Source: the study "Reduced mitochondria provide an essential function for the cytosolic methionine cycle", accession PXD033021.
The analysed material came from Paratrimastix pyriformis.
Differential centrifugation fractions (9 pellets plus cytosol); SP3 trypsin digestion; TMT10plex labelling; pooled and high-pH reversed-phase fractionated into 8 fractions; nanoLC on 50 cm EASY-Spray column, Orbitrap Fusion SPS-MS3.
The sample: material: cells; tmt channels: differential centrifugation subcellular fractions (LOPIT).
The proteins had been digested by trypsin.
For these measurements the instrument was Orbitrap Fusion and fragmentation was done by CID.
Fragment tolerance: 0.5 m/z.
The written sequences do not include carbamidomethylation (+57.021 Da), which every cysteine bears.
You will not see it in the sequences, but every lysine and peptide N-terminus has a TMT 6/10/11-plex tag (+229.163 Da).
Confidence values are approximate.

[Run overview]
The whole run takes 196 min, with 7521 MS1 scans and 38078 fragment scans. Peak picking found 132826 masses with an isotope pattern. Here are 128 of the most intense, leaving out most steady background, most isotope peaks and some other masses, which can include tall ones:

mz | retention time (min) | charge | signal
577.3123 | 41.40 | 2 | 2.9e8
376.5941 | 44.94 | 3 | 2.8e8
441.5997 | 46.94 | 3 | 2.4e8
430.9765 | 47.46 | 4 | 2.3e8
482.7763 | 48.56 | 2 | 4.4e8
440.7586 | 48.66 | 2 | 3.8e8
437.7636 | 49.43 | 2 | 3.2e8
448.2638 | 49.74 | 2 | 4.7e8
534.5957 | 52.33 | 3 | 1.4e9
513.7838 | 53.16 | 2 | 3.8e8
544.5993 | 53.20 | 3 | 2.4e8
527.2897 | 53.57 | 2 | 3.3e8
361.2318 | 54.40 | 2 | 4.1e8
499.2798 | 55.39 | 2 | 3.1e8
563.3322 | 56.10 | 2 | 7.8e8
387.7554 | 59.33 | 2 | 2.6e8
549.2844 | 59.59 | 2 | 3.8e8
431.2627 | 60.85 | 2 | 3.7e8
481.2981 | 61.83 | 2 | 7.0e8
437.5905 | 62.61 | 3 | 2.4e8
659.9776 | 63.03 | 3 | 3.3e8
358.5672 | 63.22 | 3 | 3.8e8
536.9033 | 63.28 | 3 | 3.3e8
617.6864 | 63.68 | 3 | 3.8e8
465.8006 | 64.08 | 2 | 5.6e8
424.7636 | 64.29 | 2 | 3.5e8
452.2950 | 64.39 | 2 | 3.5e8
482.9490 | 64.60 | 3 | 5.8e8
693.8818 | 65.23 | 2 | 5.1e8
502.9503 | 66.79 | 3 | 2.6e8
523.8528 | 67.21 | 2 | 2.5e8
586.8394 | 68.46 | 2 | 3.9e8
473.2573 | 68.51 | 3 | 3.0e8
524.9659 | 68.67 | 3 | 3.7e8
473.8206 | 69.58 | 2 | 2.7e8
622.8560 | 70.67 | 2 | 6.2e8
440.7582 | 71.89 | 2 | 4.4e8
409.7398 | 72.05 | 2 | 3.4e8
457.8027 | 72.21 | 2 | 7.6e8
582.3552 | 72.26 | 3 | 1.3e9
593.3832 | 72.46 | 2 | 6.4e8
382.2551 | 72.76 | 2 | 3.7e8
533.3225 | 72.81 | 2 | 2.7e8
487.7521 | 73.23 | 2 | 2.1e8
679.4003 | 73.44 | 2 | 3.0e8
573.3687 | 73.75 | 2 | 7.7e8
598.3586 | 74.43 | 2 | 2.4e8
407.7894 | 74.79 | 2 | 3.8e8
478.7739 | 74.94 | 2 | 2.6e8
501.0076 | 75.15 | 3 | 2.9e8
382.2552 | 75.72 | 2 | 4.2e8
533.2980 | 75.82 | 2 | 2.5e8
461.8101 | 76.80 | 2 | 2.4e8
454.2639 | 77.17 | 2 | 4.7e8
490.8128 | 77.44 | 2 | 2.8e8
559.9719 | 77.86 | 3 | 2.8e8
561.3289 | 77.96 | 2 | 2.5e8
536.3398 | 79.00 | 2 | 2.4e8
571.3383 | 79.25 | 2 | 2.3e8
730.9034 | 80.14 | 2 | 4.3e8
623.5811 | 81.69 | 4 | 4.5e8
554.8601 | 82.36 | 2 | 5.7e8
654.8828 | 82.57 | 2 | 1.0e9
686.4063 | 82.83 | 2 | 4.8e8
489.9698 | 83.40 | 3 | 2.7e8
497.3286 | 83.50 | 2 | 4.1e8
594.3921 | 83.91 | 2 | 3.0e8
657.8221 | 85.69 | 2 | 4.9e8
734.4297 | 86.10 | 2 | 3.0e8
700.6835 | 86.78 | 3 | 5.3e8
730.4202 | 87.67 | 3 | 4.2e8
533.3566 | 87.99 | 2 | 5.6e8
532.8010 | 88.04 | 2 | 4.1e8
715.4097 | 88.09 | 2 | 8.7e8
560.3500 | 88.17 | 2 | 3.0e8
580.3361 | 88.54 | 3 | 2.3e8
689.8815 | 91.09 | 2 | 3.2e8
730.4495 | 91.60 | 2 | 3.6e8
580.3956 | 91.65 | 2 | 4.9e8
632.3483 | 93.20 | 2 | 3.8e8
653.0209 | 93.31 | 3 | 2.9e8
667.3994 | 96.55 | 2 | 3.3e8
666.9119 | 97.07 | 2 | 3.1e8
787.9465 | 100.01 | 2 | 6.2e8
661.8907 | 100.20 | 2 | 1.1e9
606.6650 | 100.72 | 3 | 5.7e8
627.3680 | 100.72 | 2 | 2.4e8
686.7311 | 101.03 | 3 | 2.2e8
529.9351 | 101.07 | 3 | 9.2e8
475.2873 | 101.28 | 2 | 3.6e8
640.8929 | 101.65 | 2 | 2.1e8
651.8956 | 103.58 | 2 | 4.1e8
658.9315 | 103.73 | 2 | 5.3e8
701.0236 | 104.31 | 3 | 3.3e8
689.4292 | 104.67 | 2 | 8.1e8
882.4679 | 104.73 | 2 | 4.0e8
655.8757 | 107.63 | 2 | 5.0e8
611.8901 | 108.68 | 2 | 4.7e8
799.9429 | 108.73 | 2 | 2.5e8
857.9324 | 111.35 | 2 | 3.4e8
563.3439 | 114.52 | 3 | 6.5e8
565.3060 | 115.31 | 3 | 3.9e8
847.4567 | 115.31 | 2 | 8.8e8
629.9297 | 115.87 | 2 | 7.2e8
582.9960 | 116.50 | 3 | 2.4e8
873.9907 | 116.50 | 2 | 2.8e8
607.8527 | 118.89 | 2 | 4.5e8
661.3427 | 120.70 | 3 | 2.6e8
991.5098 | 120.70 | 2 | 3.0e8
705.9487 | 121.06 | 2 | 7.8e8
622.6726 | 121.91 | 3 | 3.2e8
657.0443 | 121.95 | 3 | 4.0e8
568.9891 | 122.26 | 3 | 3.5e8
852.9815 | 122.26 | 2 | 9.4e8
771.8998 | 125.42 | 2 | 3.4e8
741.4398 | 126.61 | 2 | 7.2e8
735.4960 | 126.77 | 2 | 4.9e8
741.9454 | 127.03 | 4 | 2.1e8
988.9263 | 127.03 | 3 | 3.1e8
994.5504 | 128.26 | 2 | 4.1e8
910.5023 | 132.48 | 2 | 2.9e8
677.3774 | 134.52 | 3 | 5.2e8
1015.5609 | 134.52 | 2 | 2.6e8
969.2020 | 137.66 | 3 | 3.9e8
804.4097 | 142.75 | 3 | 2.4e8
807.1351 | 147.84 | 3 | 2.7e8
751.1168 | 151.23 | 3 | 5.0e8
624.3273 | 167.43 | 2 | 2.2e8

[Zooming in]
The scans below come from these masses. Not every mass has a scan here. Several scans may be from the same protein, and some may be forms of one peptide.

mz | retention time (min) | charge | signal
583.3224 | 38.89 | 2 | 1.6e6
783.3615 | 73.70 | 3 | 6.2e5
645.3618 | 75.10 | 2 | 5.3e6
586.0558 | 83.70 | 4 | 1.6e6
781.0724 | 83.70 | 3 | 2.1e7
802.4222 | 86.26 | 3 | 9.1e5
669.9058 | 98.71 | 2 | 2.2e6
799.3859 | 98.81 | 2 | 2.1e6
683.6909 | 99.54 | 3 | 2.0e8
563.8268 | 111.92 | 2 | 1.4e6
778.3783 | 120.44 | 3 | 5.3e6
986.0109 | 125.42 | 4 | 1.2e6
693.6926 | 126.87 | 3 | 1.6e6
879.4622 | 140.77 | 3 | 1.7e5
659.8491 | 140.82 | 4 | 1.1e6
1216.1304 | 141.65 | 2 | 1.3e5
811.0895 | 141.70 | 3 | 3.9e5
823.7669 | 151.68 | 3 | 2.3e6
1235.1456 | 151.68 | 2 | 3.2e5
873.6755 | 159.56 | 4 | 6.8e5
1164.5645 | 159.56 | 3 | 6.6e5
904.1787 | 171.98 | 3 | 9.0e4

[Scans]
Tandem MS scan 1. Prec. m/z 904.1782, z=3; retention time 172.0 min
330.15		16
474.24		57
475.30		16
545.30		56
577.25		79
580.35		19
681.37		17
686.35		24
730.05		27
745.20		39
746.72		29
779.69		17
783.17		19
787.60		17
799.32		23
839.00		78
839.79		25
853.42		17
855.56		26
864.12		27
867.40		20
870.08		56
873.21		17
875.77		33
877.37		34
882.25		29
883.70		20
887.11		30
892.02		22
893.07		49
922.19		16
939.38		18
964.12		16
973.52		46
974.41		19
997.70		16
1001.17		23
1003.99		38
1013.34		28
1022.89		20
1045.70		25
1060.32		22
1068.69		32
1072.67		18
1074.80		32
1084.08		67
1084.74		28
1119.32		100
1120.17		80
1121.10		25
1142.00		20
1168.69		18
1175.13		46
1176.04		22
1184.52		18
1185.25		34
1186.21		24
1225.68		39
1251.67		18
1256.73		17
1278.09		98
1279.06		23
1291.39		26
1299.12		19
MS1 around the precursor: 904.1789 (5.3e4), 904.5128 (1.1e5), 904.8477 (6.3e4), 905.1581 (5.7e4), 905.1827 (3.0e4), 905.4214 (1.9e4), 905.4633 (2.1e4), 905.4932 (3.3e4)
Ion assignments: y4 at 474.24, y6 at 686.35, y8 at 939.38, y10++ at 577.25, y20++ at 1084.08, y22++ at 1184.52, b3 at 545.30, b7 at 973.52, b8 at 1072.67, b10 at 1256.73, b13++ at 779.69, b17++ at 1013.34, b19++ at 1119.32, b21++ at 1225.68, y11-NH3 at 1251.67, b17-H2O++ at 1003.99, y4 isotope at 475.30, b7 isotope at 974.41
First choice: LSDSILDVLASVDTIPRPDIVSR
Probability correct: 0.99

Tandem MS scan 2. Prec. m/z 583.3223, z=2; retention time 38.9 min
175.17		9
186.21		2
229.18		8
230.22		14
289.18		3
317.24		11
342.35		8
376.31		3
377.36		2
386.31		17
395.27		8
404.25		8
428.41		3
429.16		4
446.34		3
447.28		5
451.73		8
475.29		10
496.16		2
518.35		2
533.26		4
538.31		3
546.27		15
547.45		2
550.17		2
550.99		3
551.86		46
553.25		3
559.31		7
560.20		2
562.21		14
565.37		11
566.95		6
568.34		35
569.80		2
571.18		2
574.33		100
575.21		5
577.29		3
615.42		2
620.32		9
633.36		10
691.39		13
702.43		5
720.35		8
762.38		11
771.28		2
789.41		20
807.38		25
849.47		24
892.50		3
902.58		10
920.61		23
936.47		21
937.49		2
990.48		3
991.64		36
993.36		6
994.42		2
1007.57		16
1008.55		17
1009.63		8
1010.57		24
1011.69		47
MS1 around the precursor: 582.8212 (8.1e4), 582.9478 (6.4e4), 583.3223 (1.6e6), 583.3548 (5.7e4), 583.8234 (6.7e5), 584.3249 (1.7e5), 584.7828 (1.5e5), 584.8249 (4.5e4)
Ion assignments: y1 at 175.17, y4 at 446.34, y5 at 533.26, y6 at 620.32, y7 at 691.39, y8 at 762.38, y9 at 849.47, b1 at 317.24, b2 at 404.25, b3 at 475.29, b4 at 546.27, b5 at 633.36, b6 at 720.35, b7 at 807.38, b8 at 920.61, b9 at 991.64, y2-NH3 at 229.18, b2-H2O at 386.31, b5-H2O at 615.42, b6-H2O at 702.43, b7-H2O at 789.41, b8-H2O at 902.58, a1 at 289.18, a2 at 376.31, a3 at 447.28, a4 at 518.35, a8 at 892.50, precursor-H2O++ at 574.33, b4 isotope at 547.45
First choice: SSAASSSLAR
Probability correct: 0.99

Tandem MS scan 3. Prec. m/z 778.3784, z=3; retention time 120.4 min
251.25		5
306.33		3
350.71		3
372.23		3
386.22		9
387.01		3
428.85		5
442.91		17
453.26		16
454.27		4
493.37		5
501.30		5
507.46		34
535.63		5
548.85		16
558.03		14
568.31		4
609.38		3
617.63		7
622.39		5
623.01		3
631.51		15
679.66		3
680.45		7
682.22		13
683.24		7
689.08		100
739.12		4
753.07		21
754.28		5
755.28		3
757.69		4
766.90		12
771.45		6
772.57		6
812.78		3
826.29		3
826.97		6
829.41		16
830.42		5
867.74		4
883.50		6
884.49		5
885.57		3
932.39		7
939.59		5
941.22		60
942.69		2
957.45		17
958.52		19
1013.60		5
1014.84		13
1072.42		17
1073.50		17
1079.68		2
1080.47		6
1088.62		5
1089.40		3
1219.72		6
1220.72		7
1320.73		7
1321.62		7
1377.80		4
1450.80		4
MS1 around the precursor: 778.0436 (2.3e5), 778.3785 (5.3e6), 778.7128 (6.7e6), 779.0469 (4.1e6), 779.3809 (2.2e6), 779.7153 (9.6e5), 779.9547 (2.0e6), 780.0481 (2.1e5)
Ion assignments: y2 at 306.33, y3 at 453.26, y4 at 568.31, y5 at 682.22, y6 at 829.41, y7 at 957.45, y8 at 1072.42, y9 at 1219.72, y10 at 1320.73, b2 at 501.30, b2++ at 251.25, b4++ at 350.71, b5 at 771.45, b6++ at 442.91, b7 at 1013.60, b7++ at 507.46, b8++ at 558.03, b9++ at 631.51, b10++ at 689.08, b11++ at 753.07, b13++ at 883.50, b14++ at 941.22, b15++ at 1014.84, b8-H2O++ at 548.85, b1 or b5++ at 386.22, y3 isotope at 454.27, y5 isotope at 683.24, y6 isotope at 830.42, y10 isotope at 1321.62
First choice: RDQAAIETFDQFNDFMR
Probability correct: 0.99

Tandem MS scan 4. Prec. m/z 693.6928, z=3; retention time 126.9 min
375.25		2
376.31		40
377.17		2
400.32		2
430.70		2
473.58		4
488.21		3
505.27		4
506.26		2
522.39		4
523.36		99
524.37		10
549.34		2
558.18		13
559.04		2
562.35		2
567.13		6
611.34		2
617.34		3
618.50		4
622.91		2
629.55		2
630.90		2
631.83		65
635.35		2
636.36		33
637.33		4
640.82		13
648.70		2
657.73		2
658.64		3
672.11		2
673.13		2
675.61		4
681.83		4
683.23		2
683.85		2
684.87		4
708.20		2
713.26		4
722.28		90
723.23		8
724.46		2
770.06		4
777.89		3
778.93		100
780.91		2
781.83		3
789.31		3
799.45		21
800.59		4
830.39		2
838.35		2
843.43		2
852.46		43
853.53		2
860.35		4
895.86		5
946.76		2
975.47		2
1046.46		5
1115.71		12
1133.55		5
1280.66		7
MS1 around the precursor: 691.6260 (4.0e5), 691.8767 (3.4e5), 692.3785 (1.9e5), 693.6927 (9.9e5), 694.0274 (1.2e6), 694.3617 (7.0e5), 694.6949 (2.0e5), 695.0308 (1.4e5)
Ion assignments: y1 at 376.31, y2 at 523.36, y3 at 636.36, y4 at 799.45, y4++ at 400.32, b5 at 789.31, b6 at 860.35, b7 at 975.47, b7++ at 488.21, b8 at 1046.46, b9 at 1133.55, b10 at 1280.66, b10++ at 640.82, b11++ at 722.28, b12++ at 778.93, b13++ at 852.46, b9-H2O++ at 558.18, b10-H2O++ at 631.83, y1 isotope at 377.17, y2 isotope at 524.37, y3 isotope at 637.33, y4 isotope at 800.59
First choice: QEMGNADASFYLFK
Probability correct: 0.99

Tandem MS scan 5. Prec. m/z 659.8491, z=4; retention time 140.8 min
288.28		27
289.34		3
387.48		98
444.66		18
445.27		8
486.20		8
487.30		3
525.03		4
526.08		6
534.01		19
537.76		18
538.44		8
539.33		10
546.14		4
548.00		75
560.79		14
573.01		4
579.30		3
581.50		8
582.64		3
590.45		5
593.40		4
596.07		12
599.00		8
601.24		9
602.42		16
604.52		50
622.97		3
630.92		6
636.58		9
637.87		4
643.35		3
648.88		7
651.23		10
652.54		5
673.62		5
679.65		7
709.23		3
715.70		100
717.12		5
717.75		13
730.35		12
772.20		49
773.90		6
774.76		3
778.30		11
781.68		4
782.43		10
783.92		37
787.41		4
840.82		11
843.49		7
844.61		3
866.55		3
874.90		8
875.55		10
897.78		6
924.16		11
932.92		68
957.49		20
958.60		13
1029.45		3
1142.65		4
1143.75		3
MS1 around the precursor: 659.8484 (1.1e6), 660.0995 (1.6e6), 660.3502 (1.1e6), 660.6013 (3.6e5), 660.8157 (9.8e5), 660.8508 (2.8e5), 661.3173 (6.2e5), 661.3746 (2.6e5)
Ion assignments: y2 at 288.28, y4 at 546.14, y6++ at 387.48, y7++ at 444.66, y9++ at 537.76, y10++ at 602.42, y12++ at 715.70, y13++ at 772.20, y14++ at 840.82, y14+++ at 560.79, y15+++ at 599.00, y16+++ at 636.58, b3 at 601.24, b4 at 730.35, b5 at 843.49, b6 at 957.49, b7++ at 548.00, b8++ at 604.52, b10++ at 717.75, b11++ at 782.43, b13++ at 874.90, b14++ at 932.92, b18+++ at 783.92, b5 isotope at 844.61, b6 isotope at 958.60
First choice: LEEELNHLLLEADDAREELR
Probability correct: 0.99

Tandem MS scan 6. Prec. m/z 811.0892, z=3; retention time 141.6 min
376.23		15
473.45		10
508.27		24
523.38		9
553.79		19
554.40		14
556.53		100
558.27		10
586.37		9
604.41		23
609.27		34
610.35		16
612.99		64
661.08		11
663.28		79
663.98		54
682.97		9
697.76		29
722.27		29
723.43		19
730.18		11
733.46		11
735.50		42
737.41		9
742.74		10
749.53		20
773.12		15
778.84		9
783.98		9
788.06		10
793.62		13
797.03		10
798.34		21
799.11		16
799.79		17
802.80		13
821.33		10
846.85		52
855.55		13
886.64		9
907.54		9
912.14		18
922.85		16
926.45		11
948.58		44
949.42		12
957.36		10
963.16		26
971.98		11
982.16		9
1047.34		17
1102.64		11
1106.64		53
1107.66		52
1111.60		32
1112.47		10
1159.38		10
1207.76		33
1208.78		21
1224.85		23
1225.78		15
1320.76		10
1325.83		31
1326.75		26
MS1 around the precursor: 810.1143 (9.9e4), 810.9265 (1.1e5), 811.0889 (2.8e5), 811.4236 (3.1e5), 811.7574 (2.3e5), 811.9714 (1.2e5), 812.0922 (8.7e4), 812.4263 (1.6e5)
Ion assignments: y3 at 508.27, y4 at 609.27, y5 at 722.27, y6 at 821.33, y9 at 1106.64, y9++ at 553.79, y10 at 1207.76, y10++ at 604.41, y11 at 1320.76, y11++ at 661.08, y12++ at 742.74, b2 at 473.45, b3 at 586.37, b4 at 749.53, b6 at 948.58, b7 at 1111.60, b7++ at 556.53, b8 at 1224.85, b8++ at 612.99, b9 at 1325.83, b9++ at 663.28, b13++ at 855.55, b14++ at 912.14, b13-H2O++ at 846.85, y4 isotope at 610.35, b6 isotope at 949.42, b7 isotope at 1112.47, y10 isotope at 1208.78, b8 isotope at 1225.78, b9 isotope at 1326.75
First choice: NELYAQYITPSTVLTWM[Oxidation]R
Probability correct: 0.99

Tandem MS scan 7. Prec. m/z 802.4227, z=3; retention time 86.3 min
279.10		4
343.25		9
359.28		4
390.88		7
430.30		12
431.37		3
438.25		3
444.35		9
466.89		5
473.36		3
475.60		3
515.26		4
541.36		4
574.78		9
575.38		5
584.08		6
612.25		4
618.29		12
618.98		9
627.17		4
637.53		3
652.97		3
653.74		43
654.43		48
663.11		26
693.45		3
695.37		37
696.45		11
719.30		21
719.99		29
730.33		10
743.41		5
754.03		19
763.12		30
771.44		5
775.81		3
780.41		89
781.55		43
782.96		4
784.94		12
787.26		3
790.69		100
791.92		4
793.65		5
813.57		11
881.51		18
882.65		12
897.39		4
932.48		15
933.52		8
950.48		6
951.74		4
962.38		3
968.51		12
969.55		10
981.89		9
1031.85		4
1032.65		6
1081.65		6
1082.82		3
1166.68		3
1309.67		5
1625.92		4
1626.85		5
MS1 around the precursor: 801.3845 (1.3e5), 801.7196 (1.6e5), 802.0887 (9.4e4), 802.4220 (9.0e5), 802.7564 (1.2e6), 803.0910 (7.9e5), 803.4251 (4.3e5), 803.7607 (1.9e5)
Ion assignments: y3 at 343.25, y4 at 444.35, y5 at 515.26, y8 at 780.41, y8++ at 390.88, y9 at 881.51, y10 at 968.51, y11 at 1081.65, y11++ at 541.36, b1 at 359.28, b2 at 430.30, b5 at 695.37, b10 at 1166.68, b12++ at 663.11, b14++ at 763.12, b15 at 1625.92, b15++ at 813.57, b19++ at 981.89, b8-H2O at 932.48, b11-H2O++ at 618.29, b12-H2O++ at 653.74, b14-H2O++ at 754.03, b13++ or y15-H2O++ at 719.30, b2 isotope at 431.37, b5 isotope at 696.45, y8 isotope at 781.55, y9 isotope at 882.65, b8-H2O isotope at 933.52, y10 isotope at 969.55, y11 isotope at 1082.82
First choice: EAPPAPSASESALSTPPAATPAR
Probability correct: 0.98

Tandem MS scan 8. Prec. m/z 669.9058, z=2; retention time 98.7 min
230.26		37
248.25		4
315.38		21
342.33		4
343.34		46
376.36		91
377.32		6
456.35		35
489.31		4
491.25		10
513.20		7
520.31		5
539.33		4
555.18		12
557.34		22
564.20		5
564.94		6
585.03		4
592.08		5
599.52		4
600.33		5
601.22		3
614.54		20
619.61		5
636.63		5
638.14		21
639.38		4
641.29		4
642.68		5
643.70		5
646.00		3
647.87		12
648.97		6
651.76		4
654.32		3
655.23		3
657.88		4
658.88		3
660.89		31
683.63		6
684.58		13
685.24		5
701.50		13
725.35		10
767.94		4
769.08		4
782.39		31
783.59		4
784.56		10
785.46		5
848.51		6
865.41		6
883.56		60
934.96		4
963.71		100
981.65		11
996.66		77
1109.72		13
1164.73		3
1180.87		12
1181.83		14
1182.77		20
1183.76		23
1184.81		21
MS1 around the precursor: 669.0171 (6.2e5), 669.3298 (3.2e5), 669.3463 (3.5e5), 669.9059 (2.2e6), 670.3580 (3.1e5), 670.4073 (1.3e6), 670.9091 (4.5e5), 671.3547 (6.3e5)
Ion assignments: y1 at 376.36, y2 at 491.25, y3 at 638.14, y4 at 725.35, y5 at 782.39, y6 at 883.56, y7 at 996.66, b1 at 343.34, b2 at 456.35, b3 at 557.34, b4 at 614.54, b5 at 701.50, b6 at 848.51, b7 at 963.71, y6-H2O at 865.41, b3-H2O at 539.33, b5-H2O at 683.63, a1 at 315.38, precursor-H2O++ at 660.89, y1 isotope at 377.32
First choice: IITGSFDK
Probability correct: 0.99

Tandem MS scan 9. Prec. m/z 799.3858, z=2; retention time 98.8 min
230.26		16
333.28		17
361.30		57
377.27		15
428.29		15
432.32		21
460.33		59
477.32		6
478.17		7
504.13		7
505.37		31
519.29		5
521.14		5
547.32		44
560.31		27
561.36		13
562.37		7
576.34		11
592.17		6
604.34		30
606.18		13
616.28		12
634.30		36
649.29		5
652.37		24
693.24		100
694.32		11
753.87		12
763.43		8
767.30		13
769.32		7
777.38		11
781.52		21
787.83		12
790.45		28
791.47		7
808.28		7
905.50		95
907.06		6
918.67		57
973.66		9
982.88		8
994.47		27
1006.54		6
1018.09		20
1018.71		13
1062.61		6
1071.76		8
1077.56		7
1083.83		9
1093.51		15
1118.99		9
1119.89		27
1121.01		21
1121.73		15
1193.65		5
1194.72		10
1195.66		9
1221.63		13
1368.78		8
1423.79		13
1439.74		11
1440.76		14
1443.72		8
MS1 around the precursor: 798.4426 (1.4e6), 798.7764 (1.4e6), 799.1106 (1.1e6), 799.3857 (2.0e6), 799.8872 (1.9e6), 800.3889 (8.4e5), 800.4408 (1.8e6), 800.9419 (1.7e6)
Ion assignments: y4 at 521.14, y5 at 592.17, y6 at 693.24, y7 at 808.28, y8 at 994.47, y9 at 1093.51, y9++ at 547.32, y10 at 1221.63, b1 at 377.27, b2 at 505.37, b3 at 604.34, b4 at 790.45, b5 at 905.50, b6 at 1006.54, b7 at 1077.56, b10 at 1423.79, y4-NH3 at 504.13, a2 at 477.32, a3 at 576.34, y6 isotope at 694.32, b4 isotope at 791.47
First choice: FQVWDTAGCER
Probability correct: 0.99

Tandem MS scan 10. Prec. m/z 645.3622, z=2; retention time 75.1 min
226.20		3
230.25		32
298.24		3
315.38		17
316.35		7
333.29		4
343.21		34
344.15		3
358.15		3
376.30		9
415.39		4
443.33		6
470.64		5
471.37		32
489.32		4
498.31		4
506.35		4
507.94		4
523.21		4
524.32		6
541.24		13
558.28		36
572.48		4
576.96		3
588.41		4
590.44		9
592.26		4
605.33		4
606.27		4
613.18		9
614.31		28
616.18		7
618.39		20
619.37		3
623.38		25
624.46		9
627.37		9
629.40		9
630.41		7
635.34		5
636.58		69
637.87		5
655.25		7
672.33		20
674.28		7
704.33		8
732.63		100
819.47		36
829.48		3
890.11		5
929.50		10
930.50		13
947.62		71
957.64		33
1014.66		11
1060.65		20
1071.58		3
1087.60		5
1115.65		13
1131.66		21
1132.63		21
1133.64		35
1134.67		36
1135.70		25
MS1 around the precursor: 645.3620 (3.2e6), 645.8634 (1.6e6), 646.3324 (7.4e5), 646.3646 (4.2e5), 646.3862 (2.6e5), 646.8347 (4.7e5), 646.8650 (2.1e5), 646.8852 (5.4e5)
Ion assignments: y3 at 333.29, y5 at 558.28, y6 at 672.33, y7 at 819.47, y8 at 947.62, b1 at 343.21, b2 at 471.37, b3 at 618.39, b4 at 732.63, b5 at 829.48, b6 at 957.64, b7 at 1014.66, b8 at 1115.65, y5-NH3 at 541.24, y8-NH3 at 930.50, a1 at 315.38, a3 at 590.44, y8-H2O or a6 at 929.50, precursor-H2O++ at 636.58, b3 isotope at 619.37
First choice: LQFNPQGTR
Probability correct: 0.99

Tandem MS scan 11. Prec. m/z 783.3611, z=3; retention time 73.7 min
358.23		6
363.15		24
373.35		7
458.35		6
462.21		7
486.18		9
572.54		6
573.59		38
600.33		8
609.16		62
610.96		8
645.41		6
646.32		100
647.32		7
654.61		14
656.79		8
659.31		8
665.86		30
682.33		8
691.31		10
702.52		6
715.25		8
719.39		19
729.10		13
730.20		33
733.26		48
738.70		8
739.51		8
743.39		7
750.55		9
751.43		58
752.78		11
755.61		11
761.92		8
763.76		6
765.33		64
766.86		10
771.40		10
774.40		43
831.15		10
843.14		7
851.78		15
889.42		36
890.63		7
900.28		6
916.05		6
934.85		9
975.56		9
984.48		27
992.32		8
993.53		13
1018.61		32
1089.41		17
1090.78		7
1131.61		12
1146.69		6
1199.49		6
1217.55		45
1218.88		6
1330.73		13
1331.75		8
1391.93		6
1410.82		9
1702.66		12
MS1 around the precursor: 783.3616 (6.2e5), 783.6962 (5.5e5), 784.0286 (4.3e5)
Ion assignments: y3 at 363.15, y4 at 462.21, y6 at 646.32, y7 at 774.40, y8 at 889.42, y9 at 1018.61, y10 at 1131.61, y14++ at 752.78, b2 at 358.23, b5 at 659.31, b9 at 1089.41, b10++ at 573.59, b11 at 1217.55, b11++ at 609.16, b12 at 1330.73, b12++ at 665.86, b13++ at 730.20, b15 at 1702.66, b15++ at 851.78, b18++ at 993.53, y14-H2O++ at 743.39, b11-H2O at 1199.49, b11-H2O++ at 600.33, b12-H2O++ at 656.79, b17-H2O++ at 934.85, b18-H2O++ at 984.48, y6 isotope at 647.32, b12 isotope at 1331.75
First choice: GADGEEGDEGALEDQPSVTSR
Probability correct: 0.99

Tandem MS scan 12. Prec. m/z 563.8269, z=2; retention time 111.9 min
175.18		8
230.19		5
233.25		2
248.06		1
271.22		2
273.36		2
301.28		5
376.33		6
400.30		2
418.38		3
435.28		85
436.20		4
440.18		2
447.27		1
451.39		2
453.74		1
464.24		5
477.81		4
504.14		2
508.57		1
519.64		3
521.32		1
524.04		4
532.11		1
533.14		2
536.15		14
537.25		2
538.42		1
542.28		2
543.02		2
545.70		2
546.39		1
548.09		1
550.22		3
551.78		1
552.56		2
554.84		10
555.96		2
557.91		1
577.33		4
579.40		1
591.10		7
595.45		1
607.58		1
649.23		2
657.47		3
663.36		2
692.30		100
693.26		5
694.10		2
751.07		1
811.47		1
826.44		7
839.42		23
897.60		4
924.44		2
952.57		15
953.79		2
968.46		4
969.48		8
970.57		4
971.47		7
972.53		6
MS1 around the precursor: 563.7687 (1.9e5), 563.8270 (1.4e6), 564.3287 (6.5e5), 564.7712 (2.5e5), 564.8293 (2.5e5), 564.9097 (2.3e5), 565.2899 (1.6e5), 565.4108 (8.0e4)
Ion assignments: y1 at 175.18, y3 at 435.28, y4 at 550.22, y5 at 663.36, y6 at 826.44, b1 at 301.28, b2 at 464.24, b3 at 577.33, b4 at 692.30, b5 at 839.42, b6 at 952.57, y2-NH3 at 271.22, precursor-H2O++ at 554.84, b4 isotope at 693.26
First choice: AYLDFIR
Probability correct: 0.99

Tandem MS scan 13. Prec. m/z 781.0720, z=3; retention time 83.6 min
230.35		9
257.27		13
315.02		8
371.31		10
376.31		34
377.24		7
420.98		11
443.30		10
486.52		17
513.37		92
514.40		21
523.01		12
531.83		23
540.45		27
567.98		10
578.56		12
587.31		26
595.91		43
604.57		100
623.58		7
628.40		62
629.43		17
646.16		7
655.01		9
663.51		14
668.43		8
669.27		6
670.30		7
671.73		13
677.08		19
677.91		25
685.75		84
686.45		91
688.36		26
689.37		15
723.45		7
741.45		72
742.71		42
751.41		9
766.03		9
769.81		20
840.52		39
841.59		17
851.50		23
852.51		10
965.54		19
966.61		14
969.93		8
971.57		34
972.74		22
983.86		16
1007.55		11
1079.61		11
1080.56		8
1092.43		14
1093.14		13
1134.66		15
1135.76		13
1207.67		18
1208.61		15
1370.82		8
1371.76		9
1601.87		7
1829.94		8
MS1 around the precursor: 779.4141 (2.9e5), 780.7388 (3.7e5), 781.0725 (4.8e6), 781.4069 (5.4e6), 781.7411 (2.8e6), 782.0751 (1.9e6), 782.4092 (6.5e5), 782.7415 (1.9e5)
Ion assignments: y1 at 376.31, y2 at 513.37, y2++ at 257.27, y3 at 628.40, y3++ at 315.02, y4 at 741.45, y4++ at 371.31, y5 at 840.52, y5++ at 420.98, y6 at 971.57, y6++ at 486.52, y7 at 1134.66, y7++ at 567.98, y15+++ at 671.73, b2 at 443.30, b4 at 587.31, b5 at 688.36, b6 at 851.50, b7 at 965.54, b8 at 1079.61, b8++ at 540.45, b9 at 1207.67, b9++ at 604.57, b10 at 1370.82, b10++ at 685.75, b11++ at 751.41, b15++ at 983.86, y4-H2O at 723.45, y8-NH3++ at 623.58, b5-H2O at 670.30, b10-H2O++ at 677.08, b11-H2O++ at 742.71, y1 isotope at 377.24, y2 isotope at 514.40, y3 isotope at 629.43, b5 isotope at 689.37, y5 isotope at 841.59, b6 isotope at 852.51, b7 isotope at 966.61, y6 isotope at 972.74, b8 isotope at 1080.56, y7 isotope at 1135.76, b9 isotope at 1208.61
First choice: VNSGTYNNQYMVIDHK
Probability correct: 0.99

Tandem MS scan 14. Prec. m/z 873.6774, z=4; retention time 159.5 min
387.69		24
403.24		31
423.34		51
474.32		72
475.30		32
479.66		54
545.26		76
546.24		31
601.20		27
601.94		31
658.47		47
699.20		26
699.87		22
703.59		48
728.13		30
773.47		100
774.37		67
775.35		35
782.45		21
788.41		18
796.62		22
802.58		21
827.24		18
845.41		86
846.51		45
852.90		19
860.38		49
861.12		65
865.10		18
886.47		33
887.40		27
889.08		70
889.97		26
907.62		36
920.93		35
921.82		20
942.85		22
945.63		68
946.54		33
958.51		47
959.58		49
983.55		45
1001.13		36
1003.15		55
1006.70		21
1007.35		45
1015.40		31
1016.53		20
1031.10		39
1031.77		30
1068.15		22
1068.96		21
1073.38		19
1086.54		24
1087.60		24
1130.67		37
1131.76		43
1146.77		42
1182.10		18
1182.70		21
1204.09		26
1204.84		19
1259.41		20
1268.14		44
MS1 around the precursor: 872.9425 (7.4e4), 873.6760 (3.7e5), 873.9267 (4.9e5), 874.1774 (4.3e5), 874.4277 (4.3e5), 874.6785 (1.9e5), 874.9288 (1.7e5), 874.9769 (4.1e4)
Ion assignments: y3 at 403.24, y4 at 474.32, y5 at 545.26, y6 at 658.47, y7 at 773.47, y8 at 886.47, y10 at 1130.67, b5 at 703.59, b7 at 845.41, b8 at 958.51, b9 at 1086.54, b13++ at 796.62, b15++ at 889.08, b16++ at 945.63, b17++ at 1003.15, b18++ at 1031.77, y9 or y18++ at 1015.40, y5 isotope at 546.24, b7 isotope at 846.51
First choice: AVSSEAALQDFDQQGLDGNWDEIDIAALDR
Probability correct: 0.90

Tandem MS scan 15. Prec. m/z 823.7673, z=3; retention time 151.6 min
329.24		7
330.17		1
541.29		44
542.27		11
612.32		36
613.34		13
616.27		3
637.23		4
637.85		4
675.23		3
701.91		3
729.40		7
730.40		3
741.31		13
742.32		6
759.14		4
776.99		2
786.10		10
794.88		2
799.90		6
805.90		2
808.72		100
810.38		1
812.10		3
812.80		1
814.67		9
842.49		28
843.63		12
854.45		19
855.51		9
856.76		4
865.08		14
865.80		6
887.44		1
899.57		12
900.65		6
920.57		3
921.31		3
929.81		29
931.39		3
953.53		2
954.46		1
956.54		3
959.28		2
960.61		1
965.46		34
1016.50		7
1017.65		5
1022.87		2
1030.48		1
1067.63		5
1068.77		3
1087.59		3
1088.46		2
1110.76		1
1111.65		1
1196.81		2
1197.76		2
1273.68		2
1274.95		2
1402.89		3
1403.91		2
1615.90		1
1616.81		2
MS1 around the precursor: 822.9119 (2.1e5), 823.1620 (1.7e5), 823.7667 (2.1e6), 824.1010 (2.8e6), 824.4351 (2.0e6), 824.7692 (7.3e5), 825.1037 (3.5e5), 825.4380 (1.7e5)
Ion assignments: y3 at 329.24, y5 at 541.29, y6 at 612.32, y7 at 741.31, y8 at 854.45, y9 at 953.53, y10 at 1067.63, y14++ at 786.10, y15++ at 814.67, b4 at 616.27, b5 at 729.40, b6 at 842.49, b7 at 899.57, b10 at 1273.68, b11 at 1402.89, b11++ at 701.91, b12++ at 759.14, b13 at 1615.90, b13++ at 808.72, b14++ at 865.08, b15++ at 929.81, b16++ at 965.46, b15-H2O++ at 920.57, y5 isotope at 542.27, y6 isotope at 613.34, b5 isotope at 730.40, y7 isotope at 742.32, b6 isotope at 843.63, y8 isotope at 855.51, b7 isotope at 900.65, y9 isotope at 954.46, y10 isotope at 1068.77, b11 isotope at 1403.91
First choice: SLADLLGPNYENVLEAPDGPR
Probability correct: 0.99

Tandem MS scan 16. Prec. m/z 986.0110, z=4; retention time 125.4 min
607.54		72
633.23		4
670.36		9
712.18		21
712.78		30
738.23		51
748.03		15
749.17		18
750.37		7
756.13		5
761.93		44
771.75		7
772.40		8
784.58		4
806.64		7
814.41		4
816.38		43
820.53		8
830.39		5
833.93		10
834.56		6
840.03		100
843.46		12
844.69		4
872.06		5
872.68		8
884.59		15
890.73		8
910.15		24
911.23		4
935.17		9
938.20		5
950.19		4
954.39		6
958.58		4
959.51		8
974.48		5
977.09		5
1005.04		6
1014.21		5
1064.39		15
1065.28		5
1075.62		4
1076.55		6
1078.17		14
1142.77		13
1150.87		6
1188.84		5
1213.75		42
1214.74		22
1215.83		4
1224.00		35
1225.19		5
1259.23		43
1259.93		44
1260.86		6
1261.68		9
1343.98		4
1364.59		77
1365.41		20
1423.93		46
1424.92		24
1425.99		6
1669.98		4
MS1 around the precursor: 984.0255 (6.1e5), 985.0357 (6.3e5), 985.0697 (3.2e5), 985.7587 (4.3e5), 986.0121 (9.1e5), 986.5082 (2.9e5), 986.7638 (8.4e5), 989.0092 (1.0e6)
Ion assignments: y6 at 843.46, y7 at 958.58, y10 at 1213.75, y10++ at 607.54, y12 at 1423.93, y12++ at 712.78, y13++ at 748.03, b11++ at 749.17, b12++ at 784.58, b14++ at 884.59, b15++ at 935.17, b17++ at 1014.21, b21++ at 1224.00, b22++ at 1259.23, b24++ at 1364.59, b17-H2O++ at 1005.04, b18++ or y20-H2O++ at 1078.17, y10 isotope at 1214.74, y12 isotope at 1424.92
First choice: QTM[Oxidation]PAFHPELVAAETSAQGAYAPIPSADPIAADK at M+1
Probability correct: 0.85

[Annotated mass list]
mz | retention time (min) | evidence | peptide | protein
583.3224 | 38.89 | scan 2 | SSAASSSLAR | Regulator of MON1-CCZ1 complex N-terminal domain-containing protein (A0ABQ8UPP9)
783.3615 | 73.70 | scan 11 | GADGEEGDEGALEDQPSVTSR | Regulator of MON1-CCZ1 complex N-terminal domain-containing protein (A0ABQ8UPP9)
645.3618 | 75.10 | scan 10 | LQFNPQGTR | Dynein assembly factor with WDR repeat domains 1 (A0ABQ8UNJ3)
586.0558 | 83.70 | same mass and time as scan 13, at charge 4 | VNSGTYNNQYMVIDHK | Phospholipase B-like (A0ABQ8UNI6)
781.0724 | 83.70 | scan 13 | VNSGTYNNQYMVIDHK | Phospholipase B-like (A0ABQ8UNI6)
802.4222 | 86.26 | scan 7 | EAPPAPSASESALSTPPAATPAR | Regulator of MON1-CCZ1 complex N-terminal domain-containing protein (A0ABQ8UPP9)
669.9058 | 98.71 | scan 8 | IITGSFDK | Dynein assembly factor with WDR repeat domains 1 (A0ABQ8UNJ3)
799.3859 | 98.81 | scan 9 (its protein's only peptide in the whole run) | FQVWDTAGCER | Ras-related protein Rab-1A (A0ABQ8U363) (rests on one peptide)
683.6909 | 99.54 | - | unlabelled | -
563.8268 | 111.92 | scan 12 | AYLDFIR | Regulator of MON1-CCZ1 complex N-terminal domain-containing protein (A0ABQ8UPP9)
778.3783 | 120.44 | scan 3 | RDQAAIETFDQFNDFMR | Phospholipase B-like (A0ABQ8UNI6)
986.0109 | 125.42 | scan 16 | QTM[Oxidation]PAFHPELVAAETSAQGAYAPIPSADPIAADK at M+1 | Phospholipase B-like (A0ABQ8UNI6)
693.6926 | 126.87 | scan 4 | QEMGNADASFYLFK | Dynein assembly factor with WDR repeat domains 1 (A0ABQ8UNJ3)
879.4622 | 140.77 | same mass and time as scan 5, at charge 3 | LEEELNHLLLEADDAREELR | Regulator of MON1-CCZ1 complex N-terminal domain-containing protein (A0ABQ8UPP9)
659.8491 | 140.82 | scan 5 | LEEELNHLLLEADDAREELR | Regulator of MON1-CCZ1 complex N-terminal domain-containing protein (A0ABQ8UPP9)
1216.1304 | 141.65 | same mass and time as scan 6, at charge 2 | NELYAQYITPSTVLTWM[Oxidation]R | Phospholipase B-like (A0ABQ8UNI6)
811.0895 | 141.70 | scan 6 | NELYAQYITPSTVLTWM[Oxidation]R | Phospholipase B-like (A0ABQ8UNI6)
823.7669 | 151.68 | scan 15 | SLADLLGPNYENVLEAPDGPR | Regulator of MON1-CCZ1 complex N-terminal domain-containing protein (A0ABQ8UPP9)
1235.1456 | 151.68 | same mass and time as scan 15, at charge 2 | SLADLLGPNYENVLEAPDGPR | Regulator of MON1-CCZ1 complex N-terminal domain-containing protein (A0ABQ8UPP9)
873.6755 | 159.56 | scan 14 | AVSSEAALQDFDQQGLDGNWDEIDIAALDR | Regulator of MON1-CCZ1 complex N-terminal domain-containing protein (A0ABQ8UPP9)
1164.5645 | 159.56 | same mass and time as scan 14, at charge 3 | AVSSEAALQDFDQQGLDGNWDEIDIAALDR | Regulator of MON1-CCZ1 complex N-terminal domain-containing protein (A0ABQ8UPP9)
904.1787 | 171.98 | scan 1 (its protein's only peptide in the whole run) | LSDSILDVLASVDTIPRPDIVSR | Uncharacterized protein (A0ABQ8US62) (rests on one peptide)

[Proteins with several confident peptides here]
- Scans 2, 5, 7, 11, 12, 14 and 15: 7 peptides of Regulator of MON1-CCZ1 complex N-terminal domain-containing protein (PAPYR_3464, A0ABQ8UPP9). These scans cover residues 623-673, 833-842, 913-932, 1153-1173, 1601-1623 and 4125-4131 of its 4200 residues.
- Scans 3, 6, 13 and 16: 4 peptides of Phospholipase B-like (PAPYR_2975, A0ABQ8UNI6). These scans cover residues 298-315, 336-351, 430-446 and 586-619 of its 619 residues.
- Scans 4, 8 and 10: 3 peptides of Dynein assembly factor with WDR repeat domains 1 (PAPYR_5418, A0ABQ8UNJ3). These scans cover residues 76-89, 153-160 and 354-362 of its 429 residues.